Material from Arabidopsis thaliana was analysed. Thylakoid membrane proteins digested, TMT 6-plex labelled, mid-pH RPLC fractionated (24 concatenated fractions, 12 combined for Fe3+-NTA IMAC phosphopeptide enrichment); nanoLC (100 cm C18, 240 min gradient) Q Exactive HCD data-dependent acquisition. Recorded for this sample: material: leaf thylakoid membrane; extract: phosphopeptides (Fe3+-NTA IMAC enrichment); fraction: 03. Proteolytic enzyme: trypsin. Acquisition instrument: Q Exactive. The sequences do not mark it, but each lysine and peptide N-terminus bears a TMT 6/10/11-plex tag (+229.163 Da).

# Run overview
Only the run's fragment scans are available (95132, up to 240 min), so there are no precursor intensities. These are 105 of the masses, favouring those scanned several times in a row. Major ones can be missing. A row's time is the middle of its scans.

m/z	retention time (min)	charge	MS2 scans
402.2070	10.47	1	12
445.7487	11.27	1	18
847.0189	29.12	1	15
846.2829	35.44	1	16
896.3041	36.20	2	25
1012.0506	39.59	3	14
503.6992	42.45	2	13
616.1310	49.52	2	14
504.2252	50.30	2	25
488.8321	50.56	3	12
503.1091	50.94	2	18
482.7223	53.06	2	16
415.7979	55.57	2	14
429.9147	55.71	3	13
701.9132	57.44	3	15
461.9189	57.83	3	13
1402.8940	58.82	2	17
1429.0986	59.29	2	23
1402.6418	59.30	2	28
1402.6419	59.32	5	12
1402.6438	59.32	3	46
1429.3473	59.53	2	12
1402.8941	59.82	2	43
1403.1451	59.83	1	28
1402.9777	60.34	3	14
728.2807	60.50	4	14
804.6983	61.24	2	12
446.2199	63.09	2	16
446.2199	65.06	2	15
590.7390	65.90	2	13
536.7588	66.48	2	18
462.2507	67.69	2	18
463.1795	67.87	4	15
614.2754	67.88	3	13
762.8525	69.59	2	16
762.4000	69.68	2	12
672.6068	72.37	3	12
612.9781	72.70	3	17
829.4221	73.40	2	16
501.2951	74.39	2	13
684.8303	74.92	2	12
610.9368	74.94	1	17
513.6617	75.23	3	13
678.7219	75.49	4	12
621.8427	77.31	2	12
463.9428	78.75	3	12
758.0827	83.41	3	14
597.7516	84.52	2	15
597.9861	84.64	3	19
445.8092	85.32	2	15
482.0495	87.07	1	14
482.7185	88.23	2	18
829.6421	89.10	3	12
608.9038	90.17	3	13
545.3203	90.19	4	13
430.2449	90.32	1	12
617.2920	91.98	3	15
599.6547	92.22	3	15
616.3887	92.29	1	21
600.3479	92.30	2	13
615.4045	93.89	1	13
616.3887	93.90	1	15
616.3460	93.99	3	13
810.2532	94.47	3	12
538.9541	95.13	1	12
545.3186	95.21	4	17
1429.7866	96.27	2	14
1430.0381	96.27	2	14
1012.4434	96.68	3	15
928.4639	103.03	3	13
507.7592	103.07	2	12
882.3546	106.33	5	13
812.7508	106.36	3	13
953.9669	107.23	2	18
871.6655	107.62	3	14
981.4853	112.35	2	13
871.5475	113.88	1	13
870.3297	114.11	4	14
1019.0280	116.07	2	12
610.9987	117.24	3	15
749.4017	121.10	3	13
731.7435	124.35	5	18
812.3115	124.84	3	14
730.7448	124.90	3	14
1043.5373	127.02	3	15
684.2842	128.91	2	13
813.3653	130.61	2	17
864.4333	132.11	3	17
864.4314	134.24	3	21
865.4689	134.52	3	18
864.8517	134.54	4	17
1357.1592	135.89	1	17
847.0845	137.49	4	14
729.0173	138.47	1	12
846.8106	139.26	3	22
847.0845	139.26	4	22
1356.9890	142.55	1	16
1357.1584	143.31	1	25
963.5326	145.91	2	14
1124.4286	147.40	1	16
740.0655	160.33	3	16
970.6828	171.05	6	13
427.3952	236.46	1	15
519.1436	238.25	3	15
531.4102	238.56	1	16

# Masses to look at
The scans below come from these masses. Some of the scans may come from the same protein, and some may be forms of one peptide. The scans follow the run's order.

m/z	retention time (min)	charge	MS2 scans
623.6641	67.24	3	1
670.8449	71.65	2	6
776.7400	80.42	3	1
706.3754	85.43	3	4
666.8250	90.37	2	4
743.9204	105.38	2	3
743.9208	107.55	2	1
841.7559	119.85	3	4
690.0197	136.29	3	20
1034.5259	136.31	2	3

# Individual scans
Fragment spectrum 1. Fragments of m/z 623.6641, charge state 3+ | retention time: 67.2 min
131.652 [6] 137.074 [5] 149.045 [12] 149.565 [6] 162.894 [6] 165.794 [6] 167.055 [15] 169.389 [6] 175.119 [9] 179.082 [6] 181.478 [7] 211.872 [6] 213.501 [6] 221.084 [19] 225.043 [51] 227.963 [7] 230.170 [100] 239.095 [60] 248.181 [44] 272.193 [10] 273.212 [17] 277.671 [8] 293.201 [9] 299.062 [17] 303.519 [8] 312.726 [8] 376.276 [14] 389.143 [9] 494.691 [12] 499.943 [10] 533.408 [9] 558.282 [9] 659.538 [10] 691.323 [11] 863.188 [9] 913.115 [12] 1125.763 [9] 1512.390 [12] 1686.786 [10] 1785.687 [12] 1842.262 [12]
Call: no peptide assigned

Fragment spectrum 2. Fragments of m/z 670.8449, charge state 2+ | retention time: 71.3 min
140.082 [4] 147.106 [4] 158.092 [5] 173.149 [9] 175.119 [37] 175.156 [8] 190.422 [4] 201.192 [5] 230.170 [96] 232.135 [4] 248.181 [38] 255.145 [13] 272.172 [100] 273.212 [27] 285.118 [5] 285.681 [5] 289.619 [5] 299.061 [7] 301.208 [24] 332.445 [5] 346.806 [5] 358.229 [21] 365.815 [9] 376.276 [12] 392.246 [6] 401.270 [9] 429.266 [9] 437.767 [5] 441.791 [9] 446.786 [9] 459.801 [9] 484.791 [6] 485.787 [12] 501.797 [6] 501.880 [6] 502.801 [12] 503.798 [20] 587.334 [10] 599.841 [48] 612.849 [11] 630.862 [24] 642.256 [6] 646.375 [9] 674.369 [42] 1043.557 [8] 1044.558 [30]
Call: AGATGSITT(ph)PR (prob. 85%); alternatively AGATGSIT(ph)TPR (prob. 10%)
Localization is not certain.
Source protein: Myosin-5 (XI-1, Q39160)
Labelled peaks, taking the likeliest candidate:
y2	272.172
cleaved tag	230.170
b6	674.369
y1	175.119
a1	273.212
b1	301.208
b2	358.229
y2-NH3	255.145
b5	587.334
b3	429.266
a3	401.270
a6	646.375
y1-NH3	158.092

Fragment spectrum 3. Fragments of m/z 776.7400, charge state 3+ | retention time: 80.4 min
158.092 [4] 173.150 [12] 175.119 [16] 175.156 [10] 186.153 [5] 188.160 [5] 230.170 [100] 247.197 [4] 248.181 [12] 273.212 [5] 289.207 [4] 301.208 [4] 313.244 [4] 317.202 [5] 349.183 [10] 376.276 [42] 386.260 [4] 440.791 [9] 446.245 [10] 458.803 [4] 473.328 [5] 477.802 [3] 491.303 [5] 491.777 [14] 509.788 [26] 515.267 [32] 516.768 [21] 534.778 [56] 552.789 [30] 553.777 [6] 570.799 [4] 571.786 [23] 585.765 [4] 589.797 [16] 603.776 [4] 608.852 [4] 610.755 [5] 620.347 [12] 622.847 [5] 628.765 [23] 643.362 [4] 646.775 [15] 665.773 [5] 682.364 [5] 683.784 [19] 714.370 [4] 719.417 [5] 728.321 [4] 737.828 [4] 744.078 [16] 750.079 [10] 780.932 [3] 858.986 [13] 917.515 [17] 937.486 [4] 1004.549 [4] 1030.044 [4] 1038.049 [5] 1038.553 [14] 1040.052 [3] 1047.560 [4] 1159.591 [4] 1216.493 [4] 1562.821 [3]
Call: SES(ph)PKEQSPTVEDK (prob. 65%); alternatively SESPKEQS(ph)PTVEDK (prob. 35%)
Localization is not certain.
Source protein: Probable serine/threonine-protein kinase PBL16 (PBL16, Q9FM85)
Labelled peaks, taking the likeliest candidate:
cleaved tag	230.170
y1	376.276
b3-H3PO4	515.267
y6	917.515
b6-H2O++	589.797
p-H3PO4+++	744.078
y3	620.347
b2	446.245
b1	317.202
y2	491.303
y4	719.417
a1	289.207
y7	1004.549

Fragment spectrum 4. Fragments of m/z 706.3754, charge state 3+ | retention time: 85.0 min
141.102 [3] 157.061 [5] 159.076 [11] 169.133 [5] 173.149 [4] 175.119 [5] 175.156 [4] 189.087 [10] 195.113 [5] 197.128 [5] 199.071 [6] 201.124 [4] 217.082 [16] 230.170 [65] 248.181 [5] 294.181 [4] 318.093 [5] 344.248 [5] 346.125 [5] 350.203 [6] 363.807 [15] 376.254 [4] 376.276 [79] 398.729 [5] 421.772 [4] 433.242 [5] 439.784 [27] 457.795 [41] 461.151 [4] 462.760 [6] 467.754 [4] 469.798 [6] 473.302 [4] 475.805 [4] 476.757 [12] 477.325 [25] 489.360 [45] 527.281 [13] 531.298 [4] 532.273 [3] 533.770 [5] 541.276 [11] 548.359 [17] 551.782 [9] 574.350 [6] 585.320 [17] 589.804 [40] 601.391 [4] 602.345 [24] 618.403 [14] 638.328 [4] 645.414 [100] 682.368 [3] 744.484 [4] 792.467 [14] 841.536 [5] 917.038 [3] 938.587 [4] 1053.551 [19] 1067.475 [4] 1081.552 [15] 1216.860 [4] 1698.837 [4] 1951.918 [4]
Call: RSEPPS(ph)SEPPVPATK (prob. 85%); alternatively RSEPPSS(ph)EPPVPATK (prob. 15%)
Localization is not certain.
Source protein: E3 ubiquitin ligase PQT3-like (At5g47430, B9DFV2)
Labelled peaks, taking the likeliest candidate:
y4	645.414
y1	376.276
cleaved tag	230.170
b9-H3PO4++	589.804
y2	477.325
b3	602.345
y3	548.359
b3-NH3	585.320
int SE	217.082
b8-H3PO4	1081.552
b7-H3PO4++	476.757
b8-H3PO4++	541.276
int SE-CO	189.087
a3	574.350
y7++	469.798
b4++	350.203
int SE-H2O	199.071
int PV-CO	169.133
int PP	195.113
b6-H3PO4++	433.242
y6	841.536
b5++	398.729
int PV	197.128
b2	473.302
y5	744.484
int PPV	294.181
y7	938.587
b10-H3PO4++	638.328
b4-NH3	682.368

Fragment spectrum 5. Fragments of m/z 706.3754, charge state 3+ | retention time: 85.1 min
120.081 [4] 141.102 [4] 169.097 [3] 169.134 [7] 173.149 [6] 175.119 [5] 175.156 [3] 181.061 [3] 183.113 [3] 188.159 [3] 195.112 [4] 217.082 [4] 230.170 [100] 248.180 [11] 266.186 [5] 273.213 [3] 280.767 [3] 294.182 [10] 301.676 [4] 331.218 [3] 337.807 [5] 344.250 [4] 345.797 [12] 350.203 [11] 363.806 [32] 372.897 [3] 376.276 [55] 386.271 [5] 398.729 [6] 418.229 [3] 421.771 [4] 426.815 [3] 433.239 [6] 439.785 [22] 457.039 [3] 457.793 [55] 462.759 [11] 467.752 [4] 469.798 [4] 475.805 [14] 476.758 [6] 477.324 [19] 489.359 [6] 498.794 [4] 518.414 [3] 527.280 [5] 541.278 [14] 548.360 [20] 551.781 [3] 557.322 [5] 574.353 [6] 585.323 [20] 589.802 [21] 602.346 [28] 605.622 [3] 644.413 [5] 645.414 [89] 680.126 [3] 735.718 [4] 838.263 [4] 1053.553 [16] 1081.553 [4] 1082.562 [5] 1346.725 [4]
The same precursor as scan 4 and at about the same time. Shared peaks include that scan's b3, b4++, b5++, y1, y2, y3, y4 and y7++.
Call: RSEPPS(ph)SEPPVPATK (prob. 85%); alternatively RSEPPSS(ph)EPPVPATK (prob. 15%)
Localization is not certain.
Source protein: E3 ubiquitin ligase PQT3-like (At5g47430, B9DFV2)
Labelled peaks, taking the likeliest candidate:
cleaved tag	230.170
y4	645.414
y1	376.276
b3	602.346
b9-H3PO4++	589.802
b3-NH3	585.323
y3	548.360
y2	477.324
b8-H3PO4++	541.278
b4++	350.203
int PPV	294.182
b6-H3PO4++	433.239
a3	574.353
b5++	398.729
b7-H3PO4++	476.758
b1	386.271
b8-H3PO4 iso1	1082.562
int SE	217.082
b8-H3PO4	1081.553
y7++	469.798
int PP	195.112
int PA-CO	141.102
b3++	301.676
int PA	169.097

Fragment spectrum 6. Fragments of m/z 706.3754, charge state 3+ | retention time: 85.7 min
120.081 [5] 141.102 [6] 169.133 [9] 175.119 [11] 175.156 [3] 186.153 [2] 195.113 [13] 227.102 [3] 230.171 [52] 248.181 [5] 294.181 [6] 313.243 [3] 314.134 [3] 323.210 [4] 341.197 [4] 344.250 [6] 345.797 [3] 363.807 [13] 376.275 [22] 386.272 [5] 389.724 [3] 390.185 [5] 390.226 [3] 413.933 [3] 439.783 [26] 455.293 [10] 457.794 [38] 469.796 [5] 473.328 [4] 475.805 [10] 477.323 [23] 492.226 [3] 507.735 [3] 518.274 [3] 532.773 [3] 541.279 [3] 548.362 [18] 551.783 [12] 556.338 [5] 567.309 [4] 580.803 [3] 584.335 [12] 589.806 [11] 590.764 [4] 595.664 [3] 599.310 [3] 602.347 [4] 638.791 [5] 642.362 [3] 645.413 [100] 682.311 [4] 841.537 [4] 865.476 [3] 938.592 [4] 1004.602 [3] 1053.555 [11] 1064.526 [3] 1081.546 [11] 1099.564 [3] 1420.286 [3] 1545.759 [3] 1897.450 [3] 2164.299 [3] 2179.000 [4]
Same precursor as scan 4. A modification may sit on another residue here, which would move the fragments between the two sites. Shared peaks include scan 4's y1, y2, y3, y4, y6, y7 and y7++.
Call: RS(ph)EPPSSEPPVPATK (prob. 99%)
Source protein: E3 ubiquitin ligase PQT3-like (At5g47430, B9DFV2)
Labelled peaks:
y4	645.413
cleaved tag	230.171
y2	477.323
y1	376.275
y3	548.362
int PP	195.113
b3-H3PO4	584.335
b8-H3PO4	1081.546
b9-H3PO4++	589.806
b2-H3PO4	455.293
int PPV	294.181
b1	386.272
b9++	638.791
b4++	390.185
y7++	469.796
y6	841.537
b3	682.311
y4++	323.210
y7	938.592
b4-H3PO4++	341.197
int EP	227.102
b6-H3PO4	865.476
b8-H3PO4++	541.279
int SEP	314.134
b5-H3PO4++	389.724

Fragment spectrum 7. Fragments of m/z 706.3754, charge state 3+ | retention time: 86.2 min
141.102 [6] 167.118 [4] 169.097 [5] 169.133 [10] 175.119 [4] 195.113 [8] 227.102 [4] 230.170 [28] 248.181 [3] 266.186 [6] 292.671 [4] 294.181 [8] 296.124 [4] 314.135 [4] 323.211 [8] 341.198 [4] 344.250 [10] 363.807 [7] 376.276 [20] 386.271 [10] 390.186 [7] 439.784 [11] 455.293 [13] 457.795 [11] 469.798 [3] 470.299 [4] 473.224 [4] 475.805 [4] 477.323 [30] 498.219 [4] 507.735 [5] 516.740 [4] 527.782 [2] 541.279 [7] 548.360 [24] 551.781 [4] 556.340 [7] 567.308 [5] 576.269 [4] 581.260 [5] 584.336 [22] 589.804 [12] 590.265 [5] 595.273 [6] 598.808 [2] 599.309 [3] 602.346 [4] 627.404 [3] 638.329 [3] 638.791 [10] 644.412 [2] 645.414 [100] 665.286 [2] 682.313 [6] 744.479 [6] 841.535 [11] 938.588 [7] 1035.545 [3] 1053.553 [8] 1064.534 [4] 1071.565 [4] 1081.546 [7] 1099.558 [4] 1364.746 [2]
Same precursor as scan 4. A modification may sit on another residue here, which would move the fragments between the two sites. Shared peaks include scan 4's y1, y2, y3, y4, y5, y6, y7 and y7++.
Call: RS(ph)EPPSSEPPVPATK (prob. 99%)
Source protein: E3 ubiquitin ligase PQT3-like (At5g47430, B9DFV2)
Labelled peaks:
y4	645.414
y2	477.323
cleaved tag	230.170
y3	548.360
b3-H3PO4	584.336
y1	376.276
b2-H3PO4	455.293
b9-H3PO4++	589.804
y6	841.535
b9++	638.791
b1	386.271
int PP	195.113
int PPV	294.181
y4++	323.211
b8-H3PO4++	541.279
b8-H3PO4	1081.546
b4++	390.186
y7	938.588
int PA-CO	141.102
b3	682.313
y5	744.479
int PPSSEP	595.273
int PA	169.097
b8-H2O++	581.260
b8++	590.265
int EP	227.102
int SEP	314.135
b3-H3PO4++	292.671
int PPSSE	498.219
int PP-CO	167.118
b4-H3PO4++	341.198
b6-H2O++	473.224
int SEP-H2O	296.124
b7-H2O++	516.740
y4-H2O	627.404
y7++	469.798
b10-H3PO4++	638.329
b3-NH3	665.286

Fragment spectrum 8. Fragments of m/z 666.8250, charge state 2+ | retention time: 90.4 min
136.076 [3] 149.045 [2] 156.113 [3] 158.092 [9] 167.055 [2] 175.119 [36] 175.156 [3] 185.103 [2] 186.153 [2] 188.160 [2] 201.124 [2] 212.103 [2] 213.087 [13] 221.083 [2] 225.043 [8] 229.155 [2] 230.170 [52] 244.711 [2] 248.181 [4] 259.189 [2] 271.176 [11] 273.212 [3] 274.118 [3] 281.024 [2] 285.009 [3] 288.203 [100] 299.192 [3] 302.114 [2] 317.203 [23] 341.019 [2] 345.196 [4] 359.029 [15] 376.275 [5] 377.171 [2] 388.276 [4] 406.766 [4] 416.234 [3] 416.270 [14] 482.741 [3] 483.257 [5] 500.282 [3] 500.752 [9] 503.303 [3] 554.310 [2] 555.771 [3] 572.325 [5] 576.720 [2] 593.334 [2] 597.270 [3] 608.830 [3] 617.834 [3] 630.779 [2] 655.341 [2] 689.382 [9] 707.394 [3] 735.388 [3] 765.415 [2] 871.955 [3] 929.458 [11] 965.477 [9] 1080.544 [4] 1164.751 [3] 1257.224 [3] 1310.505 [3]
Call: SVSS(ph)YPDLR (prob. 90%)
Source protein: Hydroxyproline-rich glycoprotein family protein (AXX17_At1g66970, A0A178WG96)
Labelled peaks:
y2	288.203
cleaved tag	230.170
y1	175.119
b1	317.203
b2	416.270
int PD	213.087
y2-NH3	271.176
y1-NH3	158.092
y4-NH3	483.257
b4-H3PO4	572.325
a2	388.276
b5-H3PO4	735.388
p-H3PO4++	617.834
immonium Y	136.076
y4	500.282
b3	503.303

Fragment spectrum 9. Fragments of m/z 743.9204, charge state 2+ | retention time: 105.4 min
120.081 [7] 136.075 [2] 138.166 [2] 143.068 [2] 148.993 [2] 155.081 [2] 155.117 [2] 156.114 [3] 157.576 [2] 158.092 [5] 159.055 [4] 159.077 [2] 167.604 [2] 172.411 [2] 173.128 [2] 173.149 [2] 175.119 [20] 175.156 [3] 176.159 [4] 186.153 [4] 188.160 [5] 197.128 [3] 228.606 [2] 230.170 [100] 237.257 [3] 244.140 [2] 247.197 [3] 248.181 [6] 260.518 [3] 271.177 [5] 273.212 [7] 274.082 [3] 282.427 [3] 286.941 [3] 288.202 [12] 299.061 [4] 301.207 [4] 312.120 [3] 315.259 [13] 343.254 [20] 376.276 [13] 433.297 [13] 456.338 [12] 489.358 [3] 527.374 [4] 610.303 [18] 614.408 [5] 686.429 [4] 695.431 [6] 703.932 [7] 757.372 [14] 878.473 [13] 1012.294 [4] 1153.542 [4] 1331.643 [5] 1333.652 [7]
Call: LLASS(ph)SSVGK (prob. 40%); alternatively LLASSS(ph)SVGK (prob. 35%); alternatively LLASSSS(ph)VGK (prob. 20%)
Localization is not certain.
Source protein: Polyadenylate-binding protein-interacting protein 7 (CID7, O64843)
Labelled peaks, taking the likeliest candidate:
cleaved tag	230.170
b1	343.254
y2	433.297
y1	376.276
a1	315.259
b2	456.338
b4	614.408
b3	527.374

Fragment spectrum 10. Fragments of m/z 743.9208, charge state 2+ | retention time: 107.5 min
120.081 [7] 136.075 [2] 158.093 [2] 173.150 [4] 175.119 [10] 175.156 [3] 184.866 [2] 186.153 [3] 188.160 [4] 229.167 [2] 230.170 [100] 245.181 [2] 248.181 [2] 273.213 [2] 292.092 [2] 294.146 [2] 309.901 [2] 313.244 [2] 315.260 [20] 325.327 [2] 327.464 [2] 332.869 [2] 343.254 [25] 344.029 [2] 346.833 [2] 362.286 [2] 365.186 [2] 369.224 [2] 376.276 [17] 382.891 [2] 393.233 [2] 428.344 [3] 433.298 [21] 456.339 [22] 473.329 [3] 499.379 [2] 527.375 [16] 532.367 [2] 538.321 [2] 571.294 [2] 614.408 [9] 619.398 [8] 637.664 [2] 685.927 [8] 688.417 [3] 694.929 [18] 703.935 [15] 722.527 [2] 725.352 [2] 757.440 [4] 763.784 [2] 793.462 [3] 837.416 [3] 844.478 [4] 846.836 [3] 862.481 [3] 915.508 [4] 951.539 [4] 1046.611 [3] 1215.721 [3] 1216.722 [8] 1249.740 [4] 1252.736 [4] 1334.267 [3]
Call: LLASSS(ph)SVGK (prob. 65%); alternatively LLASS(ph)SSVGK (prob. 20%); alternatively LLAS(ph)SSSVGK (prob. 5%)
Localization is not certain.
Source protein: Polyadenylate-binding protein-interacting protein 7 (CID7, O64843)
Labelled peaks, taking the likeliest candidate:
cleaved tag	230.170
b1	343.254
b2	456.339
y2	433.298
a1	315.260
p-H3PO4++	694.929
y1	376.276
b3	527.375
b4	614.408
y4	619.398
a2	428.344
y5-H3PO4	688.417
y7-H3PO4	862.481
y9-H3PO4	1046.611
y3	532.367
a3	499.379

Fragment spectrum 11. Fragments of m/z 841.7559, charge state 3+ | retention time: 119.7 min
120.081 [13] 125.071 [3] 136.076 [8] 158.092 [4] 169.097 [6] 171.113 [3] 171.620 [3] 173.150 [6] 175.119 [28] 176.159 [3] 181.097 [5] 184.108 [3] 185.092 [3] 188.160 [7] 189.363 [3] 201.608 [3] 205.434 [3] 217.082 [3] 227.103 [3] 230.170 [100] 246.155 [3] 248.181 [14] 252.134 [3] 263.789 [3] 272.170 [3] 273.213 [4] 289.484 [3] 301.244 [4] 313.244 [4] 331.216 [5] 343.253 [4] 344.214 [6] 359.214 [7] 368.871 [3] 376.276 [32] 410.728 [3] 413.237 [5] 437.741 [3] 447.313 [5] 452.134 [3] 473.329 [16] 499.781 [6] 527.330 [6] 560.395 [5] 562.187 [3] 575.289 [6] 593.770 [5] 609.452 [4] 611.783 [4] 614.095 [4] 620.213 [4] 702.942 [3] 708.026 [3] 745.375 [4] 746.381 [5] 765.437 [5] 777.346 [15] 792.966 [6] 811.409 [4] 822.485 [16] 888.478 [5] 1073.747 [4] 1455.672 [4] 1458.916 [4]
Call: ETDSDLRNS(ph)FLNPPTPAIAR (prob. 75%); alternatively ETDSDLRNSFLNPPT(ph)PAIAR (prob. 10%)
Localization is not certain.
Source protein: hypothetical protein (AT9943_LOCUS3993, A0A7G2E1D1)
Labelled peaks, taking the likeliest candidate:
cleaved tag	230.170
y1	175.119
y8	822.485
b5	777.346
immonium F	120.081
b1	359.214
y5	527.330
b3	575.289
a1	331.216
y1-NH3	158.092
b11-H3PO4++	745.375
y2	246.155

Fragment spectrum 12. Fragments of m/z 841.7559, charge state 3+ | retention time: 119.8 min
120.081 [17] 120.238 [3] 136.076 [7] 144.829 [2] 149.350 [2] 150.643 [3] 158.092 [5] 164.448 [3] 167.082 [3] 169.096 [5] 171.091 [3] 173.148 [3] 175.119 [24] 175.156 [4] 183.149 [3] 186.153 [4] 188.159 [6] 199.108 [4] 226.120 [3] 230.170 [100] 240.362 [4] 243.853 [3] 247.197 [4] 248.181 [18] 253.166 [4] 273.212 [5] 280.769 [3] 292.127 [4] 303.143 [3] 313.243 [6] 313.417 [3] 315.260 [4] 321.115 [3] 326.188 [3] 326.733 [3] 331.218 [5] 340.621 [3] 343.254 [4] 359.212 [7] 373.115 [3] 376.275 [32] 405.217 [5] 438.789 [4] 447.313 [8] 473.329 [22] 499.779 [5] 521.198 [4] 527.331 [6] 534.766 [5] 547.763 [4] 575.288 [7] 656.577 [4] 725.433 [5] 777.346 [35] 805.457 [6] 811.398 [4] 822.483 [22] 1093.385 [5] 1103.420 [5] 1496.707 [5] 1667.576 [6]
Call: ETDSDLRNS(ph)FLNPPTPAIAR (prob. 90%)
Source protein: hypothetical protein (AT9943_LOCUS3993, A0A7G2E1D1)
Labelled peaks:
cleaved tag	230.170
b5	777.346
y1	175.119
y8	822.483
immonium F	120.081
b3	575.288
b1	359.212
y5	527.331
y8-NH3	805.457
y1-NH3	158.092
y7	725.433
a1	331.218

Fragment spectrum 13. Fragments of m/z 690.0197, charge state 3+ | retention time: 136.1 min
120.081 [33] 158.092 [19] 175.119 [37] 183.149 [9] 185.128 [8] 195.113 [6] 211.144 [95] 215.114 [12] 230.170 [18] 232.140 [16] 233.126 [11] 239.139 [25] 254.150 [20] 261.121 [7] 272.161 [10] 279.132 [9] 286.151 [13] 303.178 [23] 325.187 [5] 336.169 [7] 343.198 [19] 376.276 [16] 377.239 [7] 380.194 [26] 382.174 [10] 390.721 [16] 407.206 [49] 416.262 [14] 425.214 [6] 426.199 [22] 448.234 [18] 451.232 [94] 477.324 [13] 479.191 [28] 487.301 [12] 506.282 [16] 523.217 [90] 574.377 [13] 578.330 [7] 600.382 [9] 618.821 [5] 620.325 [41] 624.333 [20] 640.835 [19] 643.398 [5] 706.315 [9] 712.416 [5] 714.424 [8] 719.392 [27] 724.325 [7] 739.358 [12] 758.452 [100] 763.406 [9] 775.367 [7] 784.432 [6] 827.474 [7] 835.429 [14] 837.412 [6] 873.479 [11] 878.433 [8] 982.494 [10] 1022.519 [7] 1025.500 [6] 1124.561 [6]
Call: FENVFSSISSS(ph)PTK (prob. 45%); alternatively FENVFSSIS(ph)SSPTK (prob. 15%); alternatively FENVFSSISS(ph)SPTK (prob. 10%); alternatively FENVFS(ph)SISSSPTK (prob. 10%)
Localization is not certain.
Source protein: Auxilin-related protein 1 (AUXI1, Q9SU08) (or a close relative), if the peptide is right
Labelled peaks, taking the likeliest candidate:
b3	620.325
immonium F	120.081
b4	719.392
cleaved tag	230.170
y1	376.276
b2	506.282
y2	477.324
y3	574.377
b1	377.239
b7-H2O	1022.519
y4-H3PO4	643.398

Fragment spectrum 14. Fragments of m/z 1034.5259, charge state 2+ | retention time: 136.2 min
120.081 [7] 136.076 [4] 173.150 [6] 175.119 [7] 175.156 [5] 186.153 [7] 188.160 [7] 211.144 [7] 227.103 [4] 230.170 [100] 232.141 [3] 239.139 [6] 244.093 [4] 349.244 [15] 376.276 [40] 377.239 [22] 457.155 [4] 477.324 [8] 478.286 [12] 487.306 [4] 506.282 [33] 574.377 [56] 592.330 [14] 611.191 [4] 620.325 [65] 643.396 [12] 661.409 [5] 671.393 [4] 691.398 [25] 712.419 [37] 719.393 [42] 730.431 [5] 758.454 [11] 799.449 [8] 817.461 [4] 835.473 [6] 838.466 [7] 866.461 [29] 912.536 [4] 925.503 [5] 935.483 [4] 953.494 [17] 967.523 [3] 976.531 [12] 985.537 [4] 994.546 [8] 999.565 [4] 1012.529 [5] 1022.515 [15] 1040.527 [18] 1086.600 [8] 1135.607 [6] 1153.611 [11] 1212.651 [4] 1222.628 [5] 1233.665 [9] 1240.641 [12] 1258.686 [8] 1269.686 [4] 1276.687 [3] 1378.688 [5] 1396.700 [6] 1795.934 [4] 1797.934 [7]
Call: FENVFSSISS(ph)SPTK (prob. 50%); alternatively FENVFSSISSS(ph)PTK (prob. 45%)
Localization is not certain.
Source protein: Auxilin-related protein 1 (AUXI1, Q9SU08) (or a close relative)
Labelled peaks, taking the likeliest candidate:
cleaved tag	230.170
b3	620.325
y3	574.377
b4	719.393
y1	376.276
b2	506.282
b5	866.461
a4	691.398
b1	377.239
b7	1040.527
b6	953.494
b7-H2O	1022.515
a1	349.244
a3	592.330
a2	478.286
y4-H2O	643.396
b9	1240.641
b8	1153.611
y2	477.324
a5	838.466
immonium F	120.081
b11-H3PO4	1396.700
b8-H2O	1135.607
y5-H3PO4	730.431
a7	1012.529
b9-H2O	1222.628
y4	661.409
a6	925.503
b6-H2O	935.483
y6-H3PO4	817.461
p-H3PO4++	985.537
a9	1212.651
int EN	244.093

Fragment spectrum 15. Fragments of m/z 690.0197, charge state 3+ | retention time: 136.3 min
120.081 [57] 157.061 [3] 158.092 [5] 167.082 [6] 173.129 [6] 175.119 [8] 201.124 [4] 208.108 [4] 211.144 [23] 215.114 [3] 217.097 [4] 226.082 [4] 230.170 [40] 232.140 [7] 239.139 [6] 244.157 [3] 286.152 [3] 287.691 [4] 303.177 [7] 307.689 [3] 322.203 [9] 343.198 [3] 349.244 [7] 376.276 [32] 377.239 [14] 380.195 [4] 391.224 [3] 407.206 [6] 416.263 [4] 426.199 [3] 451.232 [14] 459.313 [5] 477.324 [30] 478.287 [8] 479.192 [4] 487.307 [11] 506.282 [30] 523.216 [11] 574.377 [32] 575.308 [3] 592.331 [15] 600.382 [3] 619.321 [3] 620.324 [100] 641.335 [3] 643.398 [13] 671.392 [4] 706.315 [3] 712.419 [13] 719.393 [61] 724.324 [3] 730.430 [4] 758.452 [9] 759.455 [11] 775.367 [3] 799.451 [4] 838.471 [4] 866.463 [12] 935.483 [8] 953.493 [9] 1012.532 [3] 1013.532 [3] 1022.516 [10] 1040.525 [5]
Call: FENVFSSISSS(ph)PTK (prob. 98%)
Source protein: Auxilin-related protein 1 (AUXI1, Q9SU08) (or a close relative)
Labelled peaks:
b3	620.324
b4	719.393
immonium F	120.081
cleaved tag	230.170
y1	376.276
y3	574.377
b2	506.282
y2	477.324
a3	592.331
b1	377.239
y4-H3PO4	643.398
b5	866.463
b7-H2O	1022.516
b6	953.493
y4-H3PO4++	322.203
b6-H2O	935.483
a2	478.287
a1	349.244
int SI-CO	173.129
y2-H2O	459.313
b7	1040.525
int SI	201.124
y5-H3PO4	730.430
a5	838.471
y3++	287.691
a7 iso1	1013.532
a7	1012.532

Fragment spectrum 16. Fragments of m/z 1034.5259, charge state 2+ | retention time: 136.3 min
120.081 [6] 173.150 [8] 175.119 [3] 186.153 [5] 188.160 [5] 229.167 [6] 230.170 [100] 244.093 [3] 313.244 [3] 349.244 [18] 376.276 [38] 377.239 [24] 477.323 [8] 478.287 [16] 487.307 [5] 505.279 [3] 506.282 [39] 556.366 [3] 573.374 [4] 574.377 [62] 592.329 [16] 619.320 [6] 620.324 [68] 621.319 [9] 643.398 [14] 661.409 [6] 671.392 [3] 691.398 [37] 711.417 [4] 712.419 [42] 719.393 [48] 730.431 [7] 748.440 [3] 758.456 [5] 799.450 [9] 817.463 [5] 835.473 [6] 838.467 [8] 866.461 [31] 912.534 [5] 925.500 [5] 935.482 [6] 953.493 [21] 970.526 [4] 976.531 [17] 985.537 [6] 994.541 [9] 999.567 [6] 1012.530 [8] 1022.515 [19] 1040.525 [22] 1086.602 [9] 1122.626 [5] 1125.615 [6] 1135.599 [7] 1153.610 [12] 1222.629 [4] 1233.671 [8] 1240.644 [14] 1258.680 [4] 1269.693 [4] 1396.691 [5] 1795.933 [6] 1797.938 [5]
Call: FENVFSSISS(ph)SPTK (prob. 45%); alternatively FENVFSSISSS(ph)PTK (prob. 35%); alternatively FENVFSSIS(ph)SSPTK (prob. 20%)
Localization is not certain.
Source protein: Auxilin-related protein 1 (AUXI1, Q9SU08) (or a close relative)
Labelled peaks, taking the likeliest candidate:
cleaved tag	230.170
b3	620.324
y3	574.377
b4	719.393
b2	506.282
y1	376.276
a4	691.398
b5	866.461
b1	377.239
b7	1040.525
b6	953.493
b7-H2O	1022.515
a1	349.244
a3	592.329
a2	478.287
y4-H2O	643.398
b9	1240.644
b8	1153.610
a5	838.467
y2	477.323
a7	1012.530
b8-H2O	1135.599
y5-H3PO4	730.431
b6-H2O	935.482
p-H3PO4++	985.537
a8	1125.615
immonium F	120.081
y4	661.409
b11-H3PO4	1396.691
y6-H3PO4	817.463
a6	925.500
b9-H2O	1222.629
y3-H2O	556.366
int EN	244.093

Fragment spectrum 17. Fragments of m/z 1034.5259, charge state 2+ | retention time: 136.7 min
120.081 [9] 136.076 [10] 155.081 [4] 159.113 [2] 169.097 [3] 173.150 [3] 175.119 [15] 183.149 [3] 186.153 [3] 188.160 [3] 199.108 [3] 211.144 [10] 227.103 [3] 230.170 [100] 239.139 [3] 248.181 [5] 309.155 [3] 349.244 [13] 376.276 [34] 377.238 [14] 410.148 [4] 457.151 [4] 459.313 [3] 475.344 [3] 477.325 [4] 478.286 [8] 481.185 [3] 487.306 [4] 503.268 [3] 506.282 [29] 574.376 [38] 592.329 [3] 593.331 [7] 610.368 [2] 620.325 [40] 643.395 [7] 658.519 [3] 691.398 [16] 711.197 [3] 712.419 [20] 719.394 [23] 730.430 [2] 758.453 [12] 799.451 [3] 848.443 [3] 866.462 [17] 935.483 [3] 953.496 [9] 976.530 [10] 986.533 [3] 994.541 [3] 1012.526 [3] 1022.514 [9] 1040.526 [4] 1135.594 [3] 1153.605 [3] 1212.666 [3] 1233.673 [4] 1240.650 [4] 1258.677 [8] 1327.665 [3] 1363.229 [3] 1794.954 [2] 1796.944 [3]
The same neutral mass as scan 15, at another charge and at about the same time. The peaks in common include scan 15's b3, b4, b5, b6, b7, y1, y2 and y3.
Call: FENVFSSISSS(ph)PTK (prob. 98%)
Source protein: Auxilin-related protein 1 (AUXI1, Q9SU08) (or a close relative)
Labelled peaks:
cleaved tag	230.170
b3	620.325
y3	574.376
y1	376.276
b2	506.282
b4	719.394
b5	866.462
a4	691.398
b1	377.238
a1	349.244
b7-H2O	1022.514
immonium F	120.081
b6	953.496
a2	478.286
y4-H3PO4	643.395
y2	477.325
b7	1040.526
b9	1240.650
a3	592.329
int PT	199.108
b5-H2O	848.443
b8	1153.605
b8-H2O	1135.594
a7	1012.526
y2-H2O	459.313
b6-H2O	935.483
b10	1327.665
y5-H3PO4	730.430

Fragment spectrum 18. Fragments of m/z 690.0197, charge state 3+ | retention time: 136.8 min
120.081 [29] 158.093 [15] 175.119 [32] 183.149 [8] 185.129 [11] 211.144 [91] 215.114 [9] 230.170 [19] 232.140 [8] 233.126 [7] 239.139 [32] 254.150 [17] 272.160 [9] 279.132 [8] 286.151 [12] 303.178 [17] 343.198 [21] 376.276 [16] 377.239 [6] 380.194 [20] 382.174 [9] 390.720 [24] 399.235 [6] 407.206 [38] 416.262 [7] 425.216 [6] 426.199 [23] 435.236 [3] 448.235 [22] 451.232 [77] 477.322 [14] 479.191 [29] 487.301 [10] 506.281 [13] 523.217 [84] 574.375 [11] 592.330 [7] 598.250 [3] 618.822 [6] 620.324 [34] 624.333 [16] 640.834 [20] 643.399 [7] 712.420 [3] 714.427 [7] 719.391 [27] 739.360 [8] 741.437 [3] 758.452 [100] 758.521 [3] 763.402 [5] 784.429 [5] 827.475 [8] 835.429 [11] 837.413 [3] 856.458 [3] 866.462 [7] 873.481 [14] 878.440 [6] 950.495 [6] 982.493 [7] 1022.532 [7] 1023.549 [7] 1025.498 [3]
The same precursor as scan 15. The peaks in common include that scan's b1, b2, b3, b4, b5, y1, y2 and y3.
Call: FENVFSSISSS(ph)PTK (prob. 50%); alternatively FENVFSSISS(ph)SPTK (prob. 10%); alternatively FENVFSSIS(ph)SSPTK (prob. 10%); alternatively FENVFSS(ph)ISSSPTK (prob. 10%)
Localization is not certain.
Source protein: Auxilin-related protein 1 (AUXI1, Q9SU08) (or a close relative)
Labelled peaks, taking the likeliest candidate:
b3	620.324
immonium F	120.081
b4	719.391
cleaved tag	230.170
y1	376.276
y2	477.322
b2	506.281
y3	574.375
b5	866.462
y4-H3PO4	643.399
a3	592.330
b1	377.239

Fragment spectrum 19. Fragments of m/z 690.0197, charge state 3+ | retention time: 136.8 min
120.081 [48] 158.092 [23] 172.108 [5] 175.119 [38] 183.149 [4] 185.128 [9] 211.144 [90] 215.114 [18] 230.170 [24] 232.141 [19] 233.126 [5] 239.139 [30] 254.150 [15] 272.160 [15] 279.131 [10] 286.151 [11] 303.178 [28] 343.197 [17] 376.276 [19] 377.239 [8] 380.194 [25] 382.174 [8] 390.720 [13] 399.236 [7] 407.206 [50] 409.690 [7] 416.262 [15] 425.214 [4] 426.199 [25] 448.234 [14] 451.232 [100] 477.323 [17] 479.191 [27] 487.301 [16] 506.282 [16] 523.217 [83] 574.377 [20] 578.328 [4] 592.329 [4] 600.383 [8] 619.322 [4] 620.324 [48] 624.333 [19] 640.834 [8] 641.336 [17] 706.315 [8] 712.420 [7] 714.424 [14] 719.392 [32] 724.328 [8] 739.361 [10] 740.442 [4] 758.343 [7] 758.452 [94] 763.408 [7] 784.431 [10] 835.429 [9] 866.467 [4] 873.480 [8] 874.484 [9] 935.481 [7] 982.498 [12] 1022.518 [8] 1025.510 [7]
Call: FENVFSSISSS(ph)PTK (prob. 30%); alternatively FENVFSSIS(ph)SSPTK (prob. 25%); alternatively FENVFSSISS(ph)SPTK (prob. 20%); alternatively FENVFS(ph)SISSSPTK (prob. 15%)
Localization is not certain.
Source protein: Auxilin-related protein 1 (AUXI1, Q9SU08) (or a close relative)
Labelled peaks, taking the likeliest candidate:
b3	620.324
immonium F	120.081
b4	719.392
cleaved tag	230.170
y3	574.377
y1	376.276
y2	477.323
b2	506.282
b7-H2O	1022.518
b1	377.239
b6-H2O	935.481
b5	866.467
a3	592.329

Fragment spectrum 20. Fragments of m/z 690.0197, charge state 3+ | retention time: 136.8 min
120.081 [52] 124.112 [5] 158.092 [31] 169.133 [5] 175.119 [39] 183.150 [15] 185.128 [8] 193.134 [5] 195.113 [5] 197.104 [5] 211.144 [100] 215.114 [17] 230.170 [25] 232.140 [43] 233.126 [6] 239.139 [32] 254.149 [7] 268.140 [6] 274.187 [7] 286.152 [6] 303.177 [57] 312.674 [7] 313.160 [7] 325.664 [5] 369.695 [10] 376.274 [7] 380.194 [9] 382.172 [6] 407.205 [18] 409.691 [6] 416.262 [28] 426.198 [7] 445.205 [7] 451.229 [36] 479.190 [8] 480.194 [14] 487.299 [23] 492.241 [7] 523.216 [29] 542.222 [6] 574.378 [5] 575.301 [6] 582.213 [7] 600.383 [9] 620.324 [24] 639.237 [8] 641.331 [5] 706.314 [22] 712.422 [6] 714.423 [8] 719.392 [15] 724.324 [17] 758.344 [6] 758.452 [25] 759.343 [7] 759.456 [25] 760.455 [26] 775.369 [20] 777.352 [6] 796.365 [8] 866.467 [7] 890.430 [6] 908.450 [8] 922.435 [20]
Call: FENVFSSISSS(ph)PTK (prob. 30%); alternatively FENVFSSIS(ph)SSPTK (prob. 15%); alternatively FENVFSSISS(ph)SPTK (prob. 15%); alternatively FENVFSS(ph)ISSSPTK (prob. 15%)
Localization is not certain.
Source protein: Auxilin-related protein 1 (AUXI1, Q9SU08) (or a close relative), if the peptide is right
Labelled peaks, taking the likeliest candidate:
immonium F	120.081
cleaved tag	230.170
b3	620.324
b4	719.392
y1	376.274
b5	866.467
y3	574.378

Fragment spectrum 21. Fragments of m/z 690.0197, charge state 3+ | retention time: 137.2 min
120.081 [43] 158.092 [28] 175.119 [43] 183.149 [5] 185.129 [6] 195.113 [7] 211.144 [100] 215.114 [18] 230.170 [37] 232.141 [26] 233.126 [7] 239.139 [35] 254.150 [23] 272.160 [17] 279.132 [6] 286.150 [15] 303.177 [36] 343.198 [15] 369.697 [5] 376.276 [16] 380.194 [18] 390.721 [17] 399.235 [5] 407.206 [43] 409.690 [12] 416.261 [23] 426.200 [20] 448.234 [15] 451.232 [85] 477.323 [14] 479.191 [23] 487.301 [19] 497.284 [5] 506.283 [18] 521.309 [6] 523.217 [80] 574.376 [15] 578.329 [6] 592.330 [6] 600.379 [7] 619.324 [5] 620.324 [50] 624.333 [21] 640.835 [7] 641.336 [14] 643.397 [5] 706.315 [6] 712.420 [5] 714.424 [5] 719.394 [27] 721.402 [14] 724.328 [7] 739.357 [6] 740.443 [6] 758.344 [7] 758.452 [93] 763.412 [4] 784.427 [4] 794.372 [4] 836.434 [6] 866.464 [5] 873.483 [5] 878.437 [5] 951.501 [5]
Call: FENVFSSISSS(ph)PTK (prob. 40%); alternatively FENVFSS(ph)ISSSPTK (prob. 15%); alternatively FENVFSSIS(ph)SSPTK (prob. 15%); alternatively FENVFS(ph)SISSSPTK (prob. 15%)
Localization is not certain.
Source protein: Auxilin-related protein 1 (AUXI1, Q9SU08) (or a close relative)
Labelled peaks, taking the likeliest candidate:
b3	620.324
immonium F	120.081
cleaved tag	230.170
b4	719.394
b2	506.283
y1	376.276
y3	574.376
y2	477.323
a3	592.330
y4-H3PO4	643.397
b5	866.464

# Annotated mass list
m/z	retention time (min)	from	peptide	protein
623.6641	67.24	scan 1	unknown	-
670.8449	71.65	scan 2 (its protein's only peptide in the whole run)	AGATGSITT(ph)PR (site uncertain)	XI-1 (rests on one peptide)
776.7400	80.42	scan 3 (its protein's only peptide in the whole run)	SES(ph)PKEQSPTVEDK (site uncertain)	PBL16 (rests on one peptide)
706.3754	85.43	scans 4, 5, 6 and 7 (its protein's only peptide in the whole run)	RS(ph)EPPSSEPPVPATK	At5g47430 (rests on one peptide)
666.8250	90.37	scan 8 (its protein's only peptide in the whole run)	SVSS(ph)YPDLR	Hydroxyproline-rich glycoprotein family protein (A0A178WG96) (rests on one peptide)
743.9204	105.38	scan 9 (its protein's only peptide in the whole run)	LLASS(ph)SSVGK (site uncertain)	CID7 (rests on one peptide)
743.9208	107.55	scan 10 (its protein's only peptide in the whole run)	LLASSS(ph)SVGK (site uncertain)	CID7 (rests on one peptide)
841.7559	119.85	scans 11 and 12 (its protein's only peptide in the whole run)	ETDSDLRNS(ph)FLNPPTPAIAR	hypothetical protein (A0A7G2E1D1) (rests on one peptide)
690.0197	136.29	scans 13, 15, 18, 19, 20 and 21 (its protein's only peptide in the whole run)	FENVFSSISSS(ph)PTK	AUXI1 (or a close relative) (rests on one peptide)
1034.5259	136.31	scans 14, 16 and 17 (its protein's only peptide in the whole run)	FENVFSSISSS(ph)PTK	AUXI1 (or a close relative) (rests on one peptide)